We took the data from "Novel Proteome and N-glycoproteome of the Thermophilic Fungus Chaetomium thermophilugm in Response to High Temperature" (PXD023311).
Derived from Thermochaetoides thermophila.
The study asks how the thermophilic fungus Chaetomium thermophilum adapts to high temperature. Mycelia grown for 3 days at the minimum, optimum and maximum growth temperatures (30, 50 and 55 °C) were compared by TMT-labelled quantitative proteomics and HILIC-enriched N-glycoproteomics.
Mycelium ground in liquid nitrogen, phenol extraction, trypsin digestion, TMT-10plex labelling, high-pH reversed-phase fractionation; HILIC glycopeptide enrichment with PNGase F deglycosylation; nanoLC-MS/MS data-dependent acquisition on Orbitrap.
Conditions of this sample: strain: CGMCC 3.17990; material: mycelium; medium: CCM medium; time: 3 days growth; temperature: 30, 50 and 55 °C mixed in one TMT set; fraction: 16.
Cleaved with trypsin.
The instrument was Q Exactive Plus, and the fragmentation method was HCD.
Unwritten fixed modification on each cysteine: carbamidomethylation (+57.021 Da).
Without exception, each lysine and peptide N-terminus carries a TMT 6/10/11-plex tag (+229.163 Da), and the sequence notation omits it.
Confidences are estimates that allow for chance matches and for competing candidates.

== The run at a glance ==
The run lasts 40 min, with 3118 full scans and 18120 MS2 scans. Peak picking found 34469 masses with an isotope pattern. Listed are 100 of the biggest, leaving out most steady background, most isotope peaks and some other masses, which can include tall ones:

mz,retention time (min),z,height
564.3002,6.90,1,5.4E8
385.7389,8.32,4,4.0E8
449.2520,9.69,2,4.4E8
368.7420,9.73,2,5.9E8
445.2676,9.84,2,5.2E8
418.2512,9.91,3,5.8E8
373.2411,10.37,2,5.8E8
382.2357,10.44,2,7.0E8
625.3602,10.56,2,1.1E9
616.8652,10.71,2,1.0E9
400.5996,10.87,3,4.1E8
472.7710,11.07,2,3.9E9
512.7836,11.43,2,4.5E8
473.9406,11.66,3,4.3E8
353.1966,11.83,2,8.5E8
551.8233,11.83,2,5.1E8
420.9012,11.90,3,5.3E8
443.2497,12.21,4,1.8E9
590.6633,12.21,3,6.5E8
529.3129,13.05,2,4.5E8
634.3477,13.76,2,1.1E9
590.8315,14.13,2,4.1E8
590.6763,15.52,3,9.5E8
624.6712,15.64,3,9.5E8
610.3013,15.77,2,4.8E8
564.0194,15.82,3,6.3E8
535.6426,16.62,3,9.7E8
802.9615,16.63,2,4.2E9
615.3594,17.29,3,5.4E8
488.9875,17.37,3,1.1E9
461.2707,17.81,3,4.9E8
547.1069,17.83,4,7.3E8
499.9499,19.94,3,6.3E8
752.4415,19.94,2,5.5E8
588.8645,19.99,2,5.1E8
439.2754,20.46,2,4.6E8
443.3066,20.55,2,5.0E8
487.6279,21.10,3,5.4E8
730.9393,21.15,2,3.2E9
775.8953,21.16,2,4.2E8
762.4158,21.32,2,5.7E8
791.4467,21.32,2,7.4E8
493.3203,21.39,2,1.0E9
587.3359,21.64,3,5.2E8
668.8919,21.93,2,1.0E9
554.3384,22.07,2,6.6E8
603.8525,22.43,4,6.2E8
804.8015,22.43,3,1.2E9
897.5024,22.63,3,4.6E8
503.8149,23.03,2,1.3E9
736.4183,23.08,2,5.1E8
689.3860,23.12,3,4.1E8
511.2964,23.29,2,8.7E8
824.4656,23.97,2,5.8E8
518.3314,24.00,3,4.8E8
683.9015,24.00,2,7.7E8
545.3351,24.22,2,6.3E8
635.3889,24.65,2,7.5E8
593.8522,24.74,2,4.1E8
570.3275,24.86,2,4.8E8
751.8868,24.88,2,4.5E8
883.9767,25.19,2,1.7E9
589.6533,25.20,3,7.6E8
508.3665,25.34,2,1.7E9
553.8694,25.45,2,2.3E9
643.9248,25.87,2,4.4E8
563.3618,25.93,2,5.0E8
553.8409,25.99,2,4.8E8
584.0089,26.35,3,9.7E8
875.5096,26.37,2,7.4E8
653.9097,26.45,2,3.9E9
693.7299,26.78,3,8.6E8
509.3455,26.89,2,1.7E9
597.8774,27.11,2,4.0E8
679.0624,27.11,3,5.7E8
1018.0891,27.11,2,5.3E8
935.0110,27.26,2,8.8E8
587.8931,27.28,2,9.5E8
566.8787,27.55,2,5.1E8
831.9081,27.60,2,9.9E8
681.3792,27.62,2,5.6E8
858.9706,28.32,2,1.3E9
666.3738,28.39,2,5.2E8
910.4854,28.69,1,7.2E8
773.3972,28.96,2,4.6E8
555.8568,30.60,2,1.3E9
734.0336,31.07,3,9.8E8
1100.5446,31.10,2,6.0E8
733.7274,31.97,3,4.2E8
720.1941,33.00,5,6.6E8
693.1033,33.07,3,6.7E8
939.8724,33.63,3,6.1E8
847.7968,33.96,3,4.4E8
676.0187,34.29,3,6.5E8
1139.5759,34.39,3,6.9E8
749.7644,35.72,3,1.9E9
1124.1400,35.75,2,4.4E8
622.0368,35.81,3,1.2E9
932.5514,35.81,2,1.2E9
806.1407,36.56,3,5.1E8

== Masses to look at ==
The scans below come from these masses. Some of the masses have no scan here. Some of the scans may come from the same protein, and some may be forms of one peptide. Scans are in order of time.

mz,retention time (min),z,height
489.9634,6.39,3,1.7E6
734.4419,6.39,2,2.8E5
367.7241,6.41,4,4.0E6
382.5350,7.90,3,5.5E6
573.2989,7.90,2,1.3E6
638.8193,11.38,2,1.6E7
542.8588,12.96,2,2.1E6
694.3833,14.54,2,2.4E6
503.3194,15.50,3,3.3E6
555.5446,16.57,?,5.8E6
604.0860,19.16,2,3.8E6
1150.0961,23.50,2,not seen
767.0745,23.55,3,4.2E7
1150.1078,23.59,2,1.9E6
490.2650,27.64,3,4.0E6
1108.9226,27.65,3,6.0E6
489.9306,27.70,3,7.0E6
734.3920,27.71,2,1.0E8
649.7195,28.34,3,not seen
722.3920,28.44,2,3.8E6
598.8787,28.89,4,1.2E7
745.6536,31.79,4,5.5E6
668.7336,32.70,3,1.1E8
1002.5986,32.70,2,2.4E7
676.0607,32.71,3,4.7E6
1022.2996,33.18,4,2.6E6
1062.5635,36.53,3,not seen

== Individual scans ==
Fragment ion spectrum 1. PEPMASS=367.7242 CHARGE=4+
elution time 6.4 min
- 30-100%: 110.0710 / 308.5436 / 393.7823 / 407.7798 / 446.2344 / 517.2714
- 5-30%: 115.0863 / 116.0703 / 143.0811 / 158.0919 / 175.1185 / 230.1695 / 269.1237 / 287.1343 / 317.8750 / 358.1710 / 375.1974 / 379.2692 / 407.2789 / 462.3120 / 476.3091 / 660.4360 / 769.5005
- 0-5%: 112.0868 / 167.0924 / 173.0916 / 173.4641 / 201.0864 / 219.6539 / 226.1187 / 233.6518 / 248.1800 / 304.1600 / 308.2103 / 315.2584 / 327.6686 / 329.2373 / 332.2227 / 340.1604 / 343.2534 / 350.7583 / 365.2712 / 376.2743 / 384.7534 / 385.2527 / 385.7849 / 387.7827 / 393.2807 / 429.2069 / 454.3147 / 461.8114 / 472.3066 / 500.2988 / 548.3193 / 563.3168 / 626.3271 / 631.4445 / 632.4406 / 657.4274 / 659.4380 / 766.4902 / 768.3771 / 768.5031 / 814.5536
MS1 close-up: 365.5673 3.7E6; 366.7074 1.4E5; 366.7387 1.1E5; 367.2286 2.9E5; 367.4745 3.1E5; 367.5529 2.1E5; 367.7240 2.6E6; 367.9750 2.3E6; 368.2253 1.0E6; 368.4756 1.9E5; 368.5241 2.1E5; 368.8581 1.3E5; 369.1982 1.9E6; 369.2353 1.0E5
Assignments: {"175.12": "y1", "304.16": "y2", "375.20": "y3", "446.23": "y4", "517.27": "y5", "327.67": "y6 2+", "768.38": "y8", "563.32": "y9 2+", "343.25": "b1", "350.76": "b2 2+", "379.27": "b3 2+", "814.55": "b4", "407.78": "b4 2+", "476.31": "b5 2+", "317.88": "b5 3+", "158.09": "y1-NH3", "287.13": "y2-NH3", "358.17": "y3-NH3", "429.21": "y4-NH3", "315.26": "a1", "115.09": "int. AA-CO", "143.08": "int. AA", "173.09": "int. AE-CO", "201.09": "int. AE", "472.31": "int. KGG", "110.07": "Imm-H", "112.09": "Imm-R-NH3", "230.17": "whole tag"}
Interpretation: IKGGHAAAER [99%]

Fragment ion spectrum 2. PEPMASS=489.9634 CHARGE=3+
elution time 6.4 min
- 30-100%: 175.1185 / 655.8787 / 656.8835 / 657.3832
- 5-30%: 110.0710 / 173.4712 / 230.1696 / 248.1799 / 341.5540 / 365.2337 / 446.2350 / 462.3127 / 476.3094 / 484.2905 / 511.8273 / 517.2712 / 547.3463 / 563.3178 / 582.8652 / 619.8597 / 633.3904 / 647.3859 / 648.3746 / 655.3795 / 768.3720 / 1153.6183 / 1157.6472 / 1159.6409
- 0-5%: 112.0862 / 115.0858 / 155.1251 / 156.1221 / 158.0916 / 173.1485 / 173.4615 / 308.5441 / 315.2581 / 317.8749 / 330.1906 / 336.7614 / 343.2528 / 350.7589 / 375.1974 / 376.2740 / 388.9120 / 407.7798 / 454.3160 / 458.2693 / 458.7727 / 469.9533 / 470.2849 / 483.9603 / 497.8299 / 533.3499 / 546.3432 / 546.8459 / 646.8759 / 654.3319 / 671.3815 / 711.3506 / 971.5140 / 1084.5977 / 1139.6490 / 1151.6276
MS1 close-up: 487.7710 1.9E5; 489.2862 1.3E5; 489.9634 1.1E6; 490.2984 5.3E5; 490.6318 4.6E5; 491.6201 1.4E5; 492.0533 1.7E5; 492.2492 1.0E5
Same neutral mass as scan 1, in a different charge state and at about the same time. The peaks in common include scan 1's b4 2+, b5 2+, y1, y3, y4, y5, y8 and y9 2+.
Assignments: {"175.12": "y1", "375.20": "y3", "446.24": "y4", "517.27": "y5", "654.33": "y6", "711.35": "y7", "768.37": "y8", "563.32": "y9 2+", "343.25": "b1", "350.76": "b2 2+", "407.78": "b4 2+", "476.31": "b5 2+", "511.83": "b6 2+", "547.35": "b7 2+", "582.87": "b8 2+", "647.39": "b9 2+", "158.09": "y1-NH3", "315.26": "a1", "483.96": "precursor-H2O 3+", "484.29": "precursor-NH3 3+", "110.07": "Imm-H", "112.09": "Imm-R-NH3", "230.17": "whole tag"}
Interpretation: IKGGHAAAER [99%]

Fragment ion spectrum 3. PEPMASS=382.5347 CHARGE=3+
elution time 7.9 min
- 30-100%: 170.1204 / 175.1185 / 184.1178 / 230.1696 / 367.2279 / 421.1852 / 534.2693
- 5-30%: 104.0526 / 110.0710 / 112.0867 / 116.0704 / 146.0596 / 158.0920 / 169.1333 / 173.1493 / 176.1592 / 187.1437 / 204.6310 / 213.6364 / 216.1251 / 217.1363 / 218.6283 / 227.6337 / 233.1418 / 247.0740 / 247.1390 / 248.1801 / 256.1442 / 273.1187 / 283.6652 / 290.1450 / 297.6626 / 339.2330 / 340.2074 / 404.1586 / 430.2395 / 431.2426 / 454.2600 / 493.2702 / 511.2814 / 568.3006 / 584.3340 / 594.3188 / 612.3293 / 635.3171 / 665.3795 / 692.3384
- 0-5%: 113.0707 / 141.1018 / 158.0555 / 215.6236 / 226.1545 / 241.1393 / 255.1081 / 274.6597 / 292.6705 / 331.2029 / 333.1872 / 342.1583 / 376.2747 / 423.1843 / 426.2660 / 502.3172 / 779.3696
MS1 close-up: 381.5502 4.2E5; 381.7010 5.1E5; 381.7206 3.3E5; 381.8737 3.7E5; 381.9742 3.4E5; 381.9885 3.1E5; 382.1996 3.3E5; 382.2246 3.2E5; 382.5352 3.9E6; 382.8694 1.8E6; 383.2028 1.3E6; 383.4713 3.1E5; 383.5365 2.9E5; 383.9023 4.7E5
Assignments: {"175.12": "y1", "290.15": "y2", "421.19": "y3", "534.27": "y4", "635.32": "y5", "692.34": "y6", "779.37": "y7", "367.23": "b1", "184.12": "b1 2+", "454.26": "b2", "227.63": "b2 2+", "511.28": "b3", "256.14": "b3 2+", "612.33": "b4", "158.09": "y1-NH3", "273.12": "y2-NH3", "404.16": "y3-NH3", "218.63": "b2-H2O 2+", "493.27": "b3-H2O", "247.14": "b3-H2O 2+", "594.32": "b4-H2O", "297.66": "b4-H2O 2+", "339.23": "a1", "426.27": "a2", "584.33": "a4", "247.07": "int. MD", "104.05": "Imm-M", "110.07": "Imm-H", "112.09": "Imm-R-NH3", "230.17": "whole tag"}
Interpretation: HSGTIMDR [99%]

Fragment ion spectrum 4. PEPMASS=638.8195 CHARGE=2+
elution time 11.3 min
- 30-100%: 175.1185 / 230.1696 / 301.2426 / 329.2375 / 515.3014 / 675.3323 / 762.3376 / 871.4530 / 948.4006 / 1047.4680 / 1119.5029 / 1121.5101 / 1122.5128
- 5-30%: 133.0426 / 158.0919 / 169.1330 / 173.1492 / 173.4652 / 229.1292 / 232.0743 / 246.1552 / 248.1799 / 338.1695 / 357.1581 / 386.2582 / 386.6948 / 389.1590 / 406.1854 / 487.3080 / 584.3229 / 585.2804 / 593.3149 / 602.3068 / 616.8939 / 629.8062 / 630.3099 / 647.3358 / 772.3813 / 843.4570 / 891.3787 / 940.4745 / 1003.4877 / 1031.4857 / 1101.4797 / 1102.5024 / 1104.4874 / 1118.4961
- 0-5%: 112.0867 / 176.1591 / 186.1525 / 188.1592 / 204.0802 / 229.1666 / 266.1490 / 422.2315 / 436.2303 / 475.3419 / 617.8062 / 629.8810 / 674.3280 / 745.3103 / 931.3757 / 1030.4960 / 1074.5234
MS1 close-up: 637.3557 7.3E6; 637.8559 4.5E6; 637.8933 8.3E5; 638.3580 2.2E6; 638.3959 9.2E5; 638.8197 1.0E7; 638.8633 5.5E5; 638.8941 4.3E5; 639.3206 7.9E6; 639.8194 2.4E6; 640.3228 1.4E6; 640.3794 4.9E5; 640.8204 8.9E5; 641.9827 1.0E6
Assignments: {"175.12": "y1", "246.16": "y2", "406.19": "y3", "602.31": "y5", "762.34": "y6", "891.38": "y7", "948.40": "y8", "329.24": "b1", "386.26": "b2", "515.30": "b3", "675.33": "b4", "772.38": "b5", "871.45": "b6", "1031.49": "b7", "158.09": "y1-NH3", "229.13": "y2-NH3", "389.16": "y3-NH3", "585.28": "y5-NH3", "745.31": "y6-NH3", "931.38": "y8-NH3", "301.24": "a1", "487.31": "a3", "647.34": "a4", "843.46": "a6", "1003.49": "a7", "630.31": "precursor-NH3 2+", "204.08": "int. CA-CO", "232.07": "int. CA", "357.16": "int. CPV", "112.09": "Imm-R-NH3", "133.04": "Imm-C(cam)", "230.17": "whole tag"}
Interpretation: VGECPVCAR [99%]

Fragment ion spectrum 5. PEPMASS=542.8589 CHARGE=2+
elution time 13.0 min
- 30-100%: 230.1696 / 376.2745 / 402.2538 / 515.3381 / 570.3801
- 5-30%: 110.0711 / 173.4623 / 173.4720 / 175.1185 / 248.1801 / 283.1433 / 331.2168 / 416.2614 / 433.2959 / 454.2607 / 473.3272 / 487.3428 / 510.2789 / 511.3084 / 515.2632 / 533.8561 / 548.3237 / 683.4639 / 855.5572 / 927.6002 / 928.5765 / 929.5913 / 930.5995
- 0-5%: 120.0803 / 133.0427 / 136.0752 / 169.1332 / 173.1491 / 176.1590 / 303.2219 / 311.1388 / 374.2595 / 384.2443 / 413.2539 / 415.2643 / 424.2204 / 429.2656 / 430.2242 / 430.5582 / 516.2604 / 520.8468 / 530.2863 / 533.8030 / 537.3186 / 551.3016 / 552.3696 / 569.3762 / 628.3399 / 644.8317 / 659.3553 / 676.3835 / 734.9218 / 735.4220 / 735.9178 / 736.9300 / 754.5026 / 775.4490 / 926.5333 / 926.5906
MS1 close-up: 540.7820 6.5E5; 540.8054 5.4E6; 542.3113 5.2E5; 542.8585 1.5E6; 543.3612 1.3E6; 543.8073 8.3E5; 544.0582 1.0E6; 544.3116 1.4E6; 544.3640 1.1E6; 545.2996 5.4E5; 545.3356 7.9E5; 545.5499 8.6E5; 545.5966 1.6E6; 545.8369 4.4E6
Assignments: no assignments
Interpretation: unknown

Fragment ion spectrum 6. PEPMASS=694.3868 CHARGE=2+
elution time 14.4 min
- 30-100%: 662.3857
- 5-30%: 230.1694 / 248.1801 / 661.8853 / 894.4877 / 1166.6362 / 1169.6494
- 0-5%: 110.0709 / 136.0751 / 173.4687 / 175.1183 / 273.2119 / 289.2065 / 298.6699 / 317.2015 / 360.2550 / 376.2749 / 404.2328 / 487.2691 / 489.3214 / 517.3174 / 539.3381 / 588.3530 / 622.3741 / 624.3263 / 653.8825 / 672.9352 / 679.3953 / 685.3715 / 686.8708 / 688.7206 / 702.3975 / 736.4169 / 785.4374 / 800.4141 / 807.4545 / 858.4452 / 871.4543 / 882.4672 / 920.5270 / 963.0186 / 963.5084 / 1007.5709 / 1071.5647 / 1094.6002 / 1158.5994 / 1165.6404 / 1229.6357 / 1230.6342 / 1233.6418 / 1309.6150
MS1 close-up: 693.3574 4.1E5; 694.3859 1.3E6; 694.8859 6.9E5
Assignments: {"376.27": "y1", "539.34": "y2", "800.41": "y5", "871.45": "y6", "1071.56": "y8", "317.20": "b1", "404.23": "b2", "517.32": "b3", "588.35": "b4", "702.40": "b6", "622.37": "y3-CH4SO", "679.40": "y4-CH4SO", "736.42": "y5-CH4SO", "807.45": "y6-CH4SO", "1007.57": "y8-CH4SO", "785.44": "b7-CH4SO", "289.21": "a1", "489.32": "a3", "662.39": "precursor-CH4SO 2+", "136.08": "Imm-Y", "230.17": "whole tag"}
Interpretation: SSLAGGM[+15.9949]YK [90%]

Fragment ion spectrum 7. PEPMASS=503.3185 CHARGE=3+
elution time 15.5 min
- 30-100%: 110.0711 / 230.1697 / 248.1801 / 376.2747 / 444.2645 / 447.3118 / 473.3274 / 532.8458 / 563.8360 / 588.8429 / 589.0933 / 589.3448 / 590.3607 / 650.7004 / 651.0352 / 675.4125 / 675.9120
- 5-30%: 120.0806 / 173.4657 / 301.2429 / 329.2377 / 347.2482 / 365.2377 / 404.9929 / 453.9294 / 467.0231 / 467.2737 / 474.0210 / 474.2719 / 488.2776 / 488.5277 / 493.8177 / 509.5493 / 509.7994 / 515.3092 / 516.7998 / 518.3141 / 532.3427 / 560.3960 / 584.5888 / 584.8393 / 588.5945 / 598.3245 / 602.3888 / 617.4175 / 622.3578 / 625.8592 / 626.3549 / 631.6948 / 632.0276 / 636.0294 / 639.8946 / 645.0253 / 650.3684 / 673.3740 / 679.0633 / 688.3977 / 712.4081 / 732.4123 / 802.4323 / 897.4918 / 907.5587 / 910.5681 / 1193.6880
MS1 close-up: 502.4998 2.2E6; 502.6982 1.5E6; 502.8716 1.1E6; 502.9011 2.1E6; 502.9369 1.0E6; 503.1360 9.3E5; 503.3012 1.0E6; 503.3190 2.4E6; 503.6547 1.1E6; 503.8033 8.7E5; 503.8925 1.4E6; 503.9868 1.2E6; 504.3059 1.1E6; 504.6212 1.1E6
Assignments: {"376.27": "y1", "473.33": "y2", "532.85": "y5 2+", "590.36": "y6 2+", "329.24": "b1", "444.26": "b2", "518.31": "b5 2+", "509.80": "b5-NH3 2+", "301.24": "a1", "602.39": "int. FKP", "120.08": "Imm-F", "230.17": "whole tag"}
Interpretation: VN[+0.9840]SFKPK [95%]

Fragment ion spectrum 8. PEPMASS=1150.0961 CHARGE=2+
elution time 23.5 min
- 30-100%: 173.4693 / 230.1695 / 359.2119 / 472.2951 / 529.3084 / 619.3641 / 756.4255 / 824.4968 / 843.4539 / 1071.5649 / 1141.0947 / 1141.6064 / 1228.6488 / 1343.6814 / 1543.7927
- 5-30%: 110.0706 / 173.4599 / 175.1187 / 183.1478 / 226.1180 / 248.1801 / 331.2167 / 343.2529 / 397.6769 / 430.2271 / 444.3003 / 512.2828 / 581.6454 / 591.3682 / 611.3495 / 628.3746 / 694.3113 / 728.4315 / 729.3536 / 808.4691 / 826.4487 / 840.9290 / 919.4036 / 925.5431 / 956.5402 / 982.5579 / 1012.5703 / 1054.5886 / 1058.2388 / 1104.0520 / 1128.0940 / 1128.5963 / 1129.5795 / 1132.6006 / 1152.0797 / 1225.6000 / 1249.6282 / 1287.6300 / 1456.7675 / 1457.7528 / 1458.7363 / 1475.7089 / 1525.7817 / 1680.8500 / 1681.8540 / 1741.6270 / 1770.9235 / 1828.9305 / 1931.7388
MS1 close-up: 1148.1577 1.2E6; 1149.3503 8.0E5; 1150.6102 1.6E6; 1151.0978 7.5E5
Assignments: {"175.12": "y1", "529.31": "y5", "628.37": "y6", "824.50": "y8", "925.54": "y9", "1012.57": "y10", "1228.65": "y12", "1343.68": "y13", "1456.77": "y14", "1543.79": "y15", "1680.85": "y16", "840.93": "y16 2+", "359.21": "b1", "472.30": "b2", "619.36": "b3", "756.43": "b4", "843.45": "b5", "956.54": "b6", "1071.56": "b7", "1287.63": "b9", "1475.71": "b11", "512.28": "y5-NH3", "611.35": "y6-NH3", "1525.78": "y15-H2O", "729.35": "b11-H2O 2+", "331.22": "a1", "444.30": "a2", "591.37": "a3", "728.43": "a4", "1141.09": "precursor-H2O 2+", "110.07": "Imm-H", "230.17": "whole tag", "1141.61": "precursor-H2O 2+ iso1", "1681.85": "y16 iso1"}
Interpretation: ELFHSLDSESTPVVGPTVR [85%]; or ELFHSLDSESTPVVPGTVR [5%]
These differ by one swap of neighbours.

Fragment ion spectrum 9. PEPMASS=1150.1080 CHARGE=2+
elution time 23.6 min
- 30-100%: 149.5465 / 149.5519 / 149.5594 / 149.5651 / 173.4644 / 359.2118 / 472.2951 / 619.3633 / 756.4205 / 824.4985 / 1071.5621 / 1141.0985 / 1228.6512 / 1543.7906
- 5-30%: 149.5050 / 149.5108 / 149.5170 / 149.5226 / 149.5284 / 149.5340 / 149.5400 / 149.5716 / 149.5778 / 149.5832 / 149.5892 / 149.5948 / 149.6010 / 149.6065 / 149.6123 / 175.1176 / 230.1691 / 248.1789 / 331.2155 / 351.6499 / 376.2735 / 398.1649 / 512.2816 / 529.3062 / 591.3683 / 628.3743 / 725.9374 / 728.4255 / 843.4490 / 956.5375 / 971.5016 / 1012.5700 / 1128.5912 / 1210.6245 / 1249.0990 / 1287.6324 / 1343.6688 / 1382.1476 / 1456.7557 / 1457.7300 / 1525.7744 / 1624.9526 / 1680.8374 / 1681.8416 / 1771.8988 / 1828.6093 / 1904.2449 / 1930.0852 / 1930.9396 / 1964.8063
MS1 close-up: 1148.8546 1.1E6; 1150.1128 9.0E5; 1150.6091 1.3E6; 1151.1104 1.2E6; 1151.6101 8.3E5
Same precursor as scan 8 and at about the same time. Shared peaks include scan 8's y6, y8, y10, y12, y13, y14, y15 and y16.
Assignments: {"175.12": "y1", "529.31": "y5", "628.37": "y6", "824.50": "y8", "1012.57": "y10", "1228.65": "y12", "1343.67": "y13", "1456.76": "y14", "1543.79": "y15", "1680.84": "y16", "359.21": "b1", "472.30": "b2", "619.36": "b3", "756.42": "b4", "843.45": "b5", "956.54": "b6", "1071.56": "b7", "1287.63": "b9", "512.28": "y5-NH3", "1210.62": "y12-H2O", "1525.77": "y15-H2O", "331.22": "a1", "591.37": "a3", "728.43": "a4", "1141.10": "precursor-H2O 2+", "230.17": "whole tag", "1681.84": "y16 iso1"}
Interpretation: ELFHSLDSESTPVVGPTVR [99%]

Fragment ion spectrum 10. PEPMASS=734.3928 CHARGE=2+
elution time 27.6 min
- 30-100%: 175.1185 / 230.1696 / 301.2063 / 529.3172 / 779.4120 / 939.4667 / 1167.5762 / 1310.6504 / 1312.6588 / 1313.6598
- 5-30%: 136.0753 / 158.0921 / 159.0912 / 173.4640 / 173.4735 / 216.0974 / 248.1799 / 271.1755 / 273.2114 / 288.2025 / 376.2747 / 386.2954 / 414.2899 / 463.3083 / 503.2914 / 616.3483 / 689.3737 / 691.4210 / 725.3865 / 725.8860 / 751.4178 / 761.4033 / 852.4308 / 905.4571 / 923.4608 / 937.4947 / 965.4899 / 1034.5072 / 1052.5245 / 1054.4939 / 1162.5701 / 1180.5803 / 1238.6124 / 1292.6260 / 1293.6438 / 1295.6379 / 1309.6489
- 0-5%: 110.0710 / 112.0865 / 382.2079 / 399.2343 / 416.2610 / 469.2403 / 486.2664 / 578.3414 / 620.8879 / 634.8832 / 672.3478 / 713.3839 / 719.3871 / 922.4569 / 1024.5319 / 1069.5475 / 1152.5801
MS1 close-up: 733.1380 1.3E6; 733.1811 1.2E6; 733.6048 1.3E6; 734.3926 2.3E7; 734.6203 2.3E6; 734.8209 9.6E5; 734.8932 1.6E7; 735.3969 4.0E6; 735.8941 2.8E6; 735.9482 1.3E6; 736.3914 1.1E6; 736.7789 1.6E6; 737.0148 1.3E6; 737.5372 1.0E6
Assignments: {"175.12": "y1", "288.20": "y2", "416.26": "y3", "503.29": "y4", "689.37": "y5", "852.43": "y6", "939.47": "y7", "1054.49": "y8", "1167.58": "y9", "301.21": "b1", "414.29": "b2", "529.32": "b3", "616.35": "b4", "779.41": "b5", "965.49": "b6", "1052.52": "b7", "1180.58": "b8", "158.09": "y1-NH3", "271.18": "y2-NH3", "399.23": "y3-NH3", "486.27": "y4-NH3", "672.35": "y5-NH3", "761.40": "b5-H2O", "1034.51": "b7-H2O", "1162.57": "b8-H2O", "273.21": "a1", "386.30": "a2", "751.42": "a5", "937.49": "a6", "1024.53": "a7", "1152.58": "a8", "725.39": "precursor-H2O 2+", "216.10": "int. SQ", "112.09": "Imm-R-NH3", "136.08": "Imm-Y", "159.09": "Imm-W", "230.17": "whole tag", "725.89": "precursor-H2O 2+ iso1"}
Interpretation: ALDSYWSQLR [99%]

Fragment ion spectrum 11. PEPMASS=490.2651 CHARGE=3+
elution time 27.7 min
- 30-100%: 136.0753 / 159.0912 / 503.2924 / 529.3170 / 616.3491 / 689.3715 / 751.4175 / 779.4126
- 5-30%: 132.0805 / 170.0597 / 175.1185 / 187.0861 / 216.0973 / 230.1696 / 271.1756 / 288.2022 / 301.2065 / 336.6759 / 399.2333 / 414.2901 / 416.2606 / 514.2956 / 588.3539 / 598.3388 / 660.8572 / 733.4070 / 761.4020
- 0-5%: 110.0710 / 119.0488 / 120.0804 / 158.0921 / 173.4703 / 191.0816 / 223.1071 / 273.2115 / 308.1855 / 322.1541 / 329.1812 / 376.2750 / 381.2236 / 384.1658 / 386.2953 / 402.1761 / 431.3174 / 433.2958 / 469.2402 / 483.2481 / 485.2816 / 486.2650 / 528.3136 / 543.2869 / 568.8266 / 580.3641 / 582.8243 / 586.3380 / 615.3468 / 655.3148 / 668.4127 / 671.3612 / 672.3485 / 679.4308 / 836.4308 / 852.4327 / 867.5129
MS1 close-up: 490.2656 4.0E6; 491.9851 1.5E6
Assignments: {"175.12": "y1", "288.20": "y2", "416.26": "y3", "503.29": "y4", "689.37": "y5", "852.43": "y6", "301.21": "b1", "414.29": "b2", "529.32": "b3", "616.35": "b4", "779.41": "b5", "158.09": "y1-NH3", "271.18": "y2-NH3", "399.23": "y3-NH3", "485.28": "y4-H2O", "486.27": "y4-NH3", "671.36": "y5-H2O", "672.35": "y5-NH3", "336.68": "y5-NH3 2+", "598.34": "b4-H2O", "761.40": "b5-H2O", "273.21": "a1", "386.30": "a2", "588.35": "a4", "751.42": "a5", "216.10": "int. SQ", "329.18": "int. SQL", "384.17": "int. WSQ-H2O", "402.18": "int. WSQ", "136.08": "Imm-Y", "159.09": "Imm-W", "230.17": "whole tag"}
Interpretation: ALDSYWSQLR at M+1 [99%]

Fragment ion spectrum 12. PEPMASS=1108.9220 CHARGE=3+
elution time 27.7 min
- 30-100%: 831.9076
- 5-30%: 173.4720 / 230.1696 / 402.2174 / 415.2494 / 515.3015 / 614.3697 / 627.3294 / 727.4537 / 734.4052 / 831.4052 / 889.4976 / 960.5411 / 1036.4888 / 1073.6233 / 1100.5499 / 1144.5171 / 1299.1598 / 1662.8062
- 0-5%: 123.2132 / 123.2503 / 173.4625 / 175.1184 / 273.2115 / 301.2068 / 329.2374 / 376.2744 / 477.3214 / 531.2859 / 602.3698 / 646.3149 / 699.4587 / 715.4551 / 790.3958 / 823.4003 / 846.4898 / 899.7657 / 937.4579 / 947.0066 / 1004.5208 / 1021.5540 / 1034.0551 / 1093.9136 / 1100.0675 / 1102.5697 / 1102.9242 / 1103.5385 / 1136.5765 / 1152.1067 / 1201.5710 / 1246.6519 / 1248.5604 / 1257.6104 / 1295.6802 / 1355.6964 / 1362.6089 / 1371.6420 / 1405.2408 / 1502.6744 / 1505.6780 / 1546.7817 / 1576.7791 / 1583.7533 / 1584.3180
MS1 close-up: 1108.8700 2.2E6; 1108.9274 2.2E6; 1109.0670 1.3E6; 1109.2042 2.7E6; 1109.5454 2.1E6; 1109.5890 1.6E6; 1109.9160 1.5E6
Assignments: {"376.27": "y1", "477.32": "y2", "734.41": "y4", "1021.55": "y7", "1136.58": "y8", "889.50": "y12 2+", "947.01": "y13 2+", "1004.52": "y14 2+", "1299.16": "y19 2+", "1355.70": "y20 2+", "1405.24": "y21 2+", "402.22": "b2", "515.30": "b3", "614.37": "b4", "727.45": "b5", "1546.78": "b12", "1152.11": "b17 2+", "1295.68": "b20 2+", "699.46": "a5", "1102.92": "precursor-NH3 3+", "230.17": "whole tag"}
Interpretation: GDIVIPTLYDDDGNKIDTSVPCTK at M+1 [99%]

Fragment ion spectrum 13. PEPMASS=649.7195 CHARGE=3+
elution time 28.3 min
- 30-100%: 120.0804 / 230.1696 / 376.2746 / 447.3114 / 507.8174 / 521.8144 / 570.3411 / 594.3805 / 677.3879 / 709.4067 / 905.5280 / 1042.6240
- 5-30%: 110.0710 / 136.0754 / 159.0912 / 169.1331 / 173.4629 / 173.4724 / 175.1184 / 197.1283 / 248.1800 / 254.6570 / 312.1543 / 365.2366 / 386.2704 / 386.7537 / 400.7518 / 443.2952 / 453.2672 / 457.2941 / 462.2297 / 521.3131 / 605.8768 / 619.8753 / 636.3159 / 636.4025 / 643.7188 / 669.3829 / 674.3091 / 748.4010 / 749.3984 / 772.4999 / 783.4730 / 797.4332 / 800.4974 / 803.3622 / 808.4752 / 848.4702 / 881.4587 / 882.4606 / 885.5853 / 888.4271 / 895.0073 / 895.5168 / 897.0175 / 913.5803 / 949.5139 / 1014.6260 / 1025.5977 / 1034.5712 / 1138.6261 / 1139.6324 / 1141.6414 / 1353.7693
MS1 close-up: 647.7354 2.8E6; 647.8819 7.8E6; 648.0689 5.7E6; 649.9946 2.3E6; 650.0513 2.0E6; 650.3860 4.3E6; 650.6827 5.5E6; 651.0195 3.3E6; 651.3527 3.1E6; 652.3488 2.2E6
Assignments: {"376.27": "y1", "447.31": "y2", "594.38": "y3", "709.41": "y4", "808.48": "y5", "905.53": "y6", "453.27": "y6 2+", "1034.57": "y7", "386.27": "b1", "800.50": "b5", "400.75": "b5 2+", "913.58": "b6", "457.29": "b6 2+", "1042.62": "b7", "521.81": "b7 2+", "570.34": "b8 2+", "619.88": "b9 2+", "1353.77": "b10", "677.39": "b10 2+", "636.40": "b4-NH3", "783.47": "b5-NH3", "1025.60": "b7-NH3", "772.50": "a5", "885.59": "a6", "1014.63": "a7", "643.72": "precursor-H2O 3+", "169.13": "int. PV-CO", "197.13": "int. PV", "312.15": "int. PVD", "120.08": "Imm-F", "230.17": "whole tag"}
Interpretation: RPGLFLEPVDFAK [99%]

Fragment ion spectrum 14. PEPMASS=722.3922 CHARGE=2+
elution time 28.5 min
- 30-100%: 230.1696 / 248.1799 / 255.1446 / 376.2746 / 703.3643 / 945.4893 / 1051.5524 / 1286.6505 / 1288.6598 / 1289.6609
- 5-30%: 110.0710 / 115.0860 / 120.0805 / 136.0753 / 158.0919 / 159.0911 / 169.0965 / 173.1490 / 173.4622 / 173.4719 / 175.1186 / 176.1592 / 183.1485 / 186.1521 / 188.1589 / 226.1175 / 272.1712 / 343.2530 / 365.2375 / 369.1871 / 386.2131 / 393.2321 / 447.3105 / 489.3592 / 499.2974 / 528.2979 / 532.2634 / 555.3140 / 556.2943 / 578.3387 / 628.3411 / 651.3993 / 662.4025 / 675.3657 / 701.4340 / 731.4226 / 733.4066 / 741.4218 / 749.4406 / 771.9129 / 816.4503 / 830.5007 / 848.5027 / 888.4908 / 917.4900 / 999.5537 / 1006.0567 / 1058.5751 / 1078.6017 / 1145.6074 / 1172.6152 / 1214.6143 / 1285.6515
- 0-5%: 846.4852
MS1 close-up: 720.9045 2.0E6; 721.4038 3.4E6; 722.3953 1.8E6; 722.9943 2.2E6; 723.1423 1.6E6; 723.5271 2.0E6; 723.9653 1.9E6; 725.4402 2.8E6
Assignments: {"175.12": "y1", "272.17": "y2", "386.21": "y3", "499.30": "y4", "628.34": "y5", "741.42": "y6", "888.49": "y7", "1051.55": "y8", "393.23": "b1", "556.29": "b2", "703.36": "b3", "816.45": "b4", "945.49": "b5", "1058.58": "b6", "1172.62": "b7", "158.09": "y1-NH3", "255.14": "y2-NH3", "369.19": "y3-NH3", "365.24": "a1", "528.30": "a2", "675.37": "a3", "917.49": "a5", "120.08": "Imm-F", "136.08": "Imm-Y", "230.17": "whole tag"}
Interpretation: YYFIEINPR [99%]

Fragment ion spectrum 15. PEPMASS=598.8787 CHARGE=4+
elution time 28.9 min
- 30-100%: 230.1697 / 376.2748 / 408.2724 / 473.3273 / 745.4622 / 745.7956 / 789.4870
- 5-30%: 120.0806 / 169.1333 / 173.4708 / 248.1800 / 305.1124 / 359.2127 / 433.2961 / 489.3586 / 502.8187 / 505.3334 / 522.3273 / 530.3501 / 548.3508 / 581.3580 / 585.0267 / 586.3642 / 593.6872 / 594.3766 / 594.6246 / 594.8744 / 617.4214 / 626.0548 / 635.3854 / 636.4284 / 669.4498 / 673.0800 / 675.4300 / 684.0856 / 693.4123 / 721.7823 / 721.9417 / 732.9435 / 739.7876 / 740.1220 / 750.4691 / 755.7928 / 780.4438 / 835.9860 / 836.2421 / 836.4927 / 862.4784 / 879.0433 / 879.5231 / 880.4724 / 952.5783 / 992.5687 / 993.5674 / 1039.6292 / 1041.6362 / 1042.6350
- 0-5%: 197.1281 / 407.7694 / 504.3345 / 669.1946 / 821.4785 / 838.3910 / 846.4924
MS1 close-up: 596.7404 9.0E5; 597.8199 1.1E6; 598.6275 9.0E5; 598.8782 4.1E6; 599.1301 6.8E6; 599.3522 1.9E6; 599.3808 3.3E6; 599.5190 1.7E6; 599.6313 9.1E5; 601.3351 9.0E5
Assignments: {"376.27": "y1", "489.36": "y2", "636.43": "y3", "750.47": "y4", "675.43": "y7 2+", "732.94": "y8 2+", "789.49": "y9 2+", "684.09": "y11 3+", "408.27": "b3 2+", "522.33": "b5 2+", "505.33": "b7 3+", "548.35": "b8 3+", "879.04": "b9 2+", "586.36": "b9 3+", "952.58": "b10 2+", "635.39": "b10 3+", "673.08": "b11 3+", "862.48": "y5-NH3", "594.38": "precursor-H2O 4+", "594.62": "precursor-NH3 4+", "120.08": "Imm-F", "230.17": "whole tag", "594.87": "precursor-NH3 4+ iso1"}
Interpretation: LKDIDKLENFIK [99%]

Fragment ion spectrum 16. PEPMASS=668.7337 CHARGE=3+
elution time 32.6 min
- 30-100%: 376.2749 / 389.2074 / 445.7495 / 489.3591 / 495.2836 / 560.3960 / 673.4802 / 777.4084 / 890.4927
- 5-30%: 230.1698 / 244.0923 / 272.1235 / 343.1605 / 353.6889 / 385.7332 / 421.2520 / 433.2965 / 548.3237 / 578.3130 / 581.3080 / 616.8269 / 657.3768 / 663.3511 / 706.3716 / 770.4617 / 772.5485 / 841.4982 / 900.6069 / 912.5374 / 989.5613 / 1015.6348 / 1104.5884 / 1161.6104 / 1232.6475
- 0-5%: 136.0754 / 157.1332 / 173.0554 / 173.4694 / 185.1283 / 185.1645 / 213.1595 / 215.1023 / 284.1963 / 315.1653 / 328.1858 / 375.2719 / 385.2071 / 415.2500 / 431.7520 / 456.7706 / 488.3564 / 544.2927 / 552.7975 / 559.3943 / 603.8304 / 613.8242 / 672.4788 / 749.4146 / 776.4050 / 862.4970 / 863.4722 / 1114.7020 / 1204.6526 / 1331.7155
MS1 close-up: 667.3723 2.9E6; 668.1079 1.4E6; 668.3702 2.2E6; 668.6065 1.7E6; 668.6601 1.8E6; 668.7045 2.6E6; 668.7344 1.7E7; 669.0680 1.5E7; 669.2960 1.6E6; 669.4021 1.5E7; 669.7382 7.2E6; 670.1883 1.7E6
Assignments: {"376.27": "y1", "489.36": "y2", "560.40": "y3", "673.48": "y4", "772.55": "y5", "900.61": "y7", "1015.63": "y8", "1114.70": "y9", "415.25": "b2", "578.31": "b3", "706.37": "b4", "777.41": "b5", "890.49": "b6", "989.56": "b7", "1104.59": "b8", "1161.61": "b9", "1232.65": "b10", "1331.72": "b11", "749.41": "a5", "862.50": "a6", "1204.65": "a10", "157.13": "int. AI-CO", "173.06": "int. DG", "185.13": "int. AI", "185.16": "int. IV-CO", "213.16": "int. IV", "215.10": "int. VD", "244.09": "int. DGA", "272.12": "int. VDG", "284.20": "int. AIV", "328.19": "int. IVD", "343.16": "int. VDGA", "385.21": "int. IVDG", "136.08": "Imm-Y", "230.17": "whole tag"}
Interpretation: QGYQAIVDGAVLAIK [99%]
Likely interfering peptide: NAELLAAVESLDNGK/3 at m/z 668.04, with y2 433.30, b3 544.29, b4 657.38, b5 770.46, b6 841.50, b7 912.54

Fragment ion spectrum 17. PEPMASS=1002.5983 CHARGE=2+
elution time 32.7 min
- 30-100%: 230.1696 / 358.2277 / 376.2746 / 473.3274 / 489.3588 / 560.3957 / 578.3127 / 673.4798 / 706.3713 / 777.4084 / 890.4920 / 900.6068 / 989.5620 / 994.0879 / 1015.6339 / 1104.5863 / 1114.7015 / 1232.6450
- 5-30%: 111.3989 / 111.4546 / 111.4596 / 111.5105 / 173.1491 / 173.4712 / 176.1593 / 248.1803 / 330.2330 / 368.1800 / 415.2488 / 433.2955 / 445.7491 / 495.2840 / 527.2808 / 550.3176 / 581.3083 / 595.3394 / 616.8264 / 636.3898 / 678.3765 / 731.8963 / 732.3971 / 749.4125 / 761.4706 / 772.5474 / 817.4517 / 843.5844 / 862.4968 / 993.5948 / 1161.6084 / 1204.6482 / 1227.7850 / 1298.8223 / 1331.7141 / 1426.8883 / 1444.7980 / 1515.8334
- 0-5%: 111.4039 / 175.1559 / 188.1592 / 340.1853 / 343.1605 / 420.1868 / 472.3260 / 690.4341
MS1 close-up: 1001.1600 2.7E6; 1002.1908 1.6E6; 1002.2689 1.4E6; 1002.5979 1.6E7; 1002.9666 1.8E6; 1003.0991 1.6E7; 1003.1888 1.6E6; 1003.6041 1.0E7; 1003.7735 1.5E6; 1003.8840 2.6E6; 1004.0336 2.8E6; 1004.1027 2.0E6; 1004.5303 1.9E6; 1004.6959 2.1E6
Same neutral mass as scan 16, in a different charge state and at about the same time. Recurring here: scan 16's y1, y2, y3, y4, y5, y7, y8 and y9.
Assignments: {"376.27": "y1", "489.36": "y2", "560.40": "y3", "673.48": "y4", "772.55": "y5", "843.58": "y6", "900.61": "y7", "1015.63": "y8", "1114.70": "y9", "1227.79": "y10", "1298.82": "y11", "1426.89": "y12", "358.23": "b1", "415.25": "b2", "578.31": "b3", "706.37": "b4", "777.41": "b5", "890.49": "b6", "989.56": "b7", "1104.59": "b8", "1161.61": "b9", "1232.65": "b10", "1331.71": "b11", "1444.80": "b12", "1515.83": "b13", "330.23": "a1", "550.32": "a3", "678.38": "a4", "749.41": "a5", "862.50": "a6", "1204.65": "a10", "993.59": "precursor-H2O 2+", "994.09": "precursor-NH3 2+", "343.16": "int. VDGA", "420.19": "int. GYQA", "230.17": "whole tag"}
Interpretation: QGYQAIVDGAVLAIK [99%]

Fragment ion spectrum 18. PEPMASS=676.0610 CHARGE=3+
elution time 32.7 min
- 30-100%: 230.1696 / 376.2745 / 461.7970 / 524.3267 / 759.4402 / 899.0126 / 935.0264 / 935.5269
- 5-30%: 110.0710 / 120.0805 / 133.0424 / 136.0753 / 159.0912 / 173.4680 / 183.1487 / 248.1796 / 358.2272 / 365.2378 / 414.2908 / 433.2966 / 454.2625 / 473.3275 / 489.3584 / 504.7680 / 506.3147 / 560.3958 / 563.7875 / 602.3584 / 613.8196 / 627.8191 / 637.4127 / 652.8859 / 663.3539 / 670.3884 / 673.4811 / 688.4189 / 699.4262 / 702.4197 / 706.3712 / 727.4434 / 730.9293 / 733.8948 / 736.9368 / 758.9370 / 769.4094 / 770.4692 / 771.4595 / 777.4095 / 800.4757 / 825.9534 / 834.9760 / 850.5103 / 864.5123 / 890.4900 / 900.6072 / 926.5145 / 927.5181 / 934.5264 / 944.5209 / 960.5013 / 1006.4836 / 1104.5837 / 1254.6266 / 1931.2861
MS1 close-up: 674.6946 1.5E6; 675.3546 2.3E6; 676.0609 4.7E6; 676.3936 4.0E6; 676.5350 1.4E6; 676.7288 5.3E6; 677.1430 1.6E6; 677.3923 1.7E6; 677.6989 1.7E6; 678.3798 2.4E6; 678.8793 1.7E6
Compared with scan 17, this peptide measures about 21.98 Da heavier. Recurring here: scan 17's b4, b5, b6, y1, y2, y3, y4 and y7. Moved by the same mass: that scan's b10 to 1254.63.
Assignments: {"376.27": "y1", "489.36": "y2", "560.40": "y3", "673.48": "y4", "900.61": "y7", "834.98": "y14 2+", "358.23": "b1", "706.37": "b4", "777.41": "b5", "890.49": "b6", "1254.63": "b10", "670.39": "precursor-NH3 3+", "136.08": "Imm-Y", "230.17": "whole tag"}
Interpretation: QGYQAIVDGAVLAIK and a sodium ion in place of a proton (+21.982 Da), position not fixed by the fragments [90%]

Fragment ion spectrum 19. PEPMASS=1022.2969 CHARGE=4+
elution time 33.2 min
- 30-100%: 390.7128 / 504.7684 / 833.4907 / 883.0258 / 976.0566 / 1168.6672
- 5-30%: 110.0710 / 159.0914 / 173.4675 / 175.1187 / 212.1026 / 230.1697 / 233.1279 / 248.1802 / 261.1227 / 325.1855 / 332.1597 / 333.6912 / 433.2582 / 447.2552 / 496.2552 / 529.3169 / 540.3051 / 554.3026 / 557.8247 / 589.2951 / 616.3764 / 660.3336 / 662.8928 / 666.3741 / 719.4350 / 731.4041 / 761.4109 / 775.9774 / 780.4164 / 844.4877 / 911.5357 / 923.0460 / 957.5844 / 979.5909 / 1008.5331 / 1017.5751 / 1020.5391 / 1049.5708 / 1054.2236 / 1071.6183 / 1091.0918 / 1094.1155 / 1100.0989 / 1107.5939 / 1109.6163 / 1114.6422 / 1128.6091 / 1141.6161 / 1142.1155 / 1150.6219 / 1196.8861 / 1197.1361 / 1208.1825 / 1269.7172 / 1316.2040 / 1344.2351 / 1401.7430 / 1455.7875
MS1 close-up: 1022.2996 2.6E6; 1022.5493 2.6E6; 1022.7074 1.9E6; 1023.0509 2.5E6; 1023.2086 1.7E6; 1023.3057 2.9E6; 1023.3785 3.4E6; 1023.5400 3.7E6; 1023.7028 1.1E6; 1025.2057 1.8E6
Assignments: {"175.12": "y1", "616.38": "y5", "731.40": "y6", "844.49": "y7", "1071.62": "y9", "1168.67": "y10", "1269.72": "y11", "1455.79": "y12", "589.30": "b3", "660.33": "b4", "1114.64": "b6", "557.82": "b6 2+", "662.89": "b8 2+", "719.44": "b9 2+", "775.98": "b10 2+", "833.49": "b11 2+", "883.03": "b12 2+", "911.54": "b13 2+", "976.06": "b14 2+", "1049.57": "b15 2+", "1100.10": "b16 2+", "1150.62": "b17 2+", "1316.20": "b20 2+", "1091.09": "b16-H2O 2+", "1141.62": "b17-H2O 2+", "1142.12": "b17-NH3 2+", "212.10": "int. PN", "233.13": "int. PY-CO", "261.12": "int. PY", "325.19": "int. PNI", "332.16": "int. PYA", "159.09": "Imm-W", "230.17": "whole tag"}
Interpretation: ACQAPKPILLDVGEM[+15.9949]TTPYAWTPNIIDVQTLR [99%]

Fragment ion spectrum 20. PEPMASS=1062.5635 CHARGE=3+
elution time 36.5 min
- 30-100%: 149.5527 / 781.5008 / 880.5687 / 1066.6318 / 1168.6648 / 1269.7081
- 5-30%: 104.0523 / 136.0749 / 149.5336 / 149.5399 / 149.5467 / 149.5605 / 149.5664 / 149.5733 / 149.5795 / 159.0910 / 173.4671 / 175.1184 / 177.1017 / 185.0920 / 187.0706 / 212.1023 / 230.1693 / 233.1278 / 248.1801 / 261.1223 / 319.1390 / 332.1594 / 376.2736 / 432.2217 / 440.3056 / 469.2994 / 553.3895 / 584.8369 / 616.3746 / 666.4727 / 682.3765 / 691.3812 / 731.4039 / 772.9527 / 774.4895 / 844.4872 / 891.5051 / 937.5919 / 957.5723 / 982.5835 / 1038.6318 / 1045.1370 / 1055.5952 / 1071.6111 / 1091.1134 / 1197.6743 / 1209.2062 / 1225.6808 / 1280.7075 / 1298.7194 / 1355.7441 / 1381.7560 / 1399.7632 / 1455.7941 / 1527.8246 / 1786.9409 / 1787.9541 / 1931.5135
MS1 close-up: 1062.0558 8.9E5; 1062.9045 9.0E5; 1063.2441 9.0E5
Relative to scan 19, this peptide measures about 900.49 Da lighter. The peaks in common include that scan's y1, y5, y6, y7, y9, y10, y11 and y12.
Assignments: {"175.12": "y1", "616.37": "y5", "731.40": "y6", "844.49": "y7", "957.57": "y8", "1071.61": "y9", "1168.66": "y10", "584.84": "y10 2+", "1269.71": "y11", "1455.79": "y12", "1786.94": "y15", "440.31": "b2", "553.39": "b3", "666.47": "b4", "781.50": "b5", "880.57": "b6", "937.59": "b7", "1066.63": "b8", "1197.67": "b9", "1298.72": "b10", "1399.76": "b11", "1280.71": "b10-H2O", "1381.76": "b11-H2O", "1038.63": "a8", "187.07": "int. GE", "212.10": "int. PN", "233.13": "int. PY-CO", "261.12": "int. PY", "332.16": "int. PYA", "104.05": "Imm-M", "136.07": "Imm-Y", "159.09": "Imm-W", "230.17": "whole tag", "1787.95": "y15 iso1"}
Interpretation: PILLDVGEMTTPYAWTPNIIDVQTLR [90%]

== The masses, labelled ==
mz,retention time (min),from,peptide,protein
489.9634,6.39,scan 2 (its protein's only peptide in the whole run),IKGGHAAAER,cystathionine gamma-lyase (G0SF78) (rests on one peptide)
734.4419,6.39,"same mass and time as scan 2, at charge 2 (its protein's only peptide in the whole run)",IKGGHAAAER,cystathionine gamma-lyase (G0SF78) (rests on one peptide)
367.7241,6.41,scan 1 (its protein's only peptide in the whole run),IKGGHAAAER,cystathionine gamma-lyase (G0SF78) (rests on one peptide)
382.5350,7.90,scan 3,HSGTIMDR,"5-aminolevulinate synthase, mitochondrial (G0S542)"
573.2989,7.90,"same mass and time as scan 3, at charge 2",HSGTIMDR,"5-aminolevulinate synthase, mitochondrial (G0S542)"
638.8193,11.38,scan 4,VGECPVCAR,E3 ubiquitin-protein ligase PEP5 (G0S204)
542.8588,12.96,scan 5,not assigned,-
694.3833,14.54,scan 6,SSLAGGM[+15.9949]YK,FAD-binding domain-containing protein (G0S5K6)
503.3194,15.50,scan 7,VN[+0.9840]SFKPK,FAD-binding domain-containing protein (G0S5K6)
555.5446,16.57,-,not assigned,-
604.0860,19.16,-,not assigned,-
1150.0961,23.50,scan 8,ELFHSLDSESTPVVGPTVR,Neutral ceramidase (G0SA72)
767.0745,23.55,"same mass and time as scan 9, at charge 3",ELFHSLDSESTPVVGPTVR,Neutral ceramidase (G0SA72)
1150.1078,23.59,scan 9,ELFHSLDSESTPVVGPTVR,Neutral ceramidase (G0SA72)
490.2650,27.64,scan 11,ALDSYWSQLR at M+1,Pyruvate carboxylase (G0SHQ5)
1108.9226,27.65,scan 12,GDIVIPTLYDDDGNKIDTSVPCTK at M+1,Pyruvate carboxylase (G0SHQ5)
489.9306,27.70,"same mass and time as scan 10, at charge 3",ALDSYWSQLR,Pyruvate carboxylase (G0SHQ5)
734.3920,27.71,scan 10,ALDSYWSQLR,Pyruvate carboxylase (G0SHQ5)
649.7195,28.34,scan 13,RPGLFLEPVDFAK,Pyruvate carboxylase (G0SHQ5)
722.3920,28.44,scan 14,YYFIEINPR,Pyruvate carboxylase (G0SHQ5)
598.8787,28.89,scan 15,LKDIDKLENFIK,E3 ubiquitin-protein ligase PEP5 (G0S204)
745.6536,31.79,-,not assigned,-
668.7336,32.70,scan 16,QGYQAIVDGAVLAIK,Neutral ceramidase (G0SA72)
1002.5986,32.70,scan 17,QGYQAIVDGAVLAIK,Neutral ceramidase (G0SA72)
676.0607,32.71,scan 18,"QGYQAIVDGAVLAIK plus a sodium ion in place of a proton (+21.982 Da), site not determined",Neutral ceramidase (G0SA72)
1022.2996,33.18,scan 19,ACQAPKPILLDVGEM[+15.9949]TTPYAWTPNIIDVQTLR,Neutral ceramidase (G0SA72)
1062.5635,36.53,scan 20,PILLDVGEMTTPYAWTPNIIDVQTLR,Neutral ceramidase (G0SA72)

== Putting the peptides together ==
- Scans 4 and 15: 2 peptides of E3 ubiquitin-protein ligase PEP5 (CTHT_0015500, G0S204, Chaetomium thermophilum). These scans cover residues 461-472 and 940-948 of its 999 residues.
- Scans 6 and 7: 2 peptides of FAD-binding domain-containing protein (CTHT_0033290, G0S5K6, Chaetomium thermophilum). These scans cover residues 111-119 and 138-144 of its 443 residues.
- Scans 8, 9, 16, 17, 18, 19 and 20: 4 peptides of Neutral ceramidase (CTHT_0041230, G0SA72, Chaetomium thermophilum). These scans cover residues 180-194, 377-395 and 469-500 of its 751 residues.
- Scans 10, 11, 12, 13 and 14: 4 peptides of Pyruvate carboxylase (CTHT_0073000, G0SHQ5, Chaetomium thermophilum). These scans cover residues 323-331, 528-551, 844-853 and 986-998 of its 1192 residues.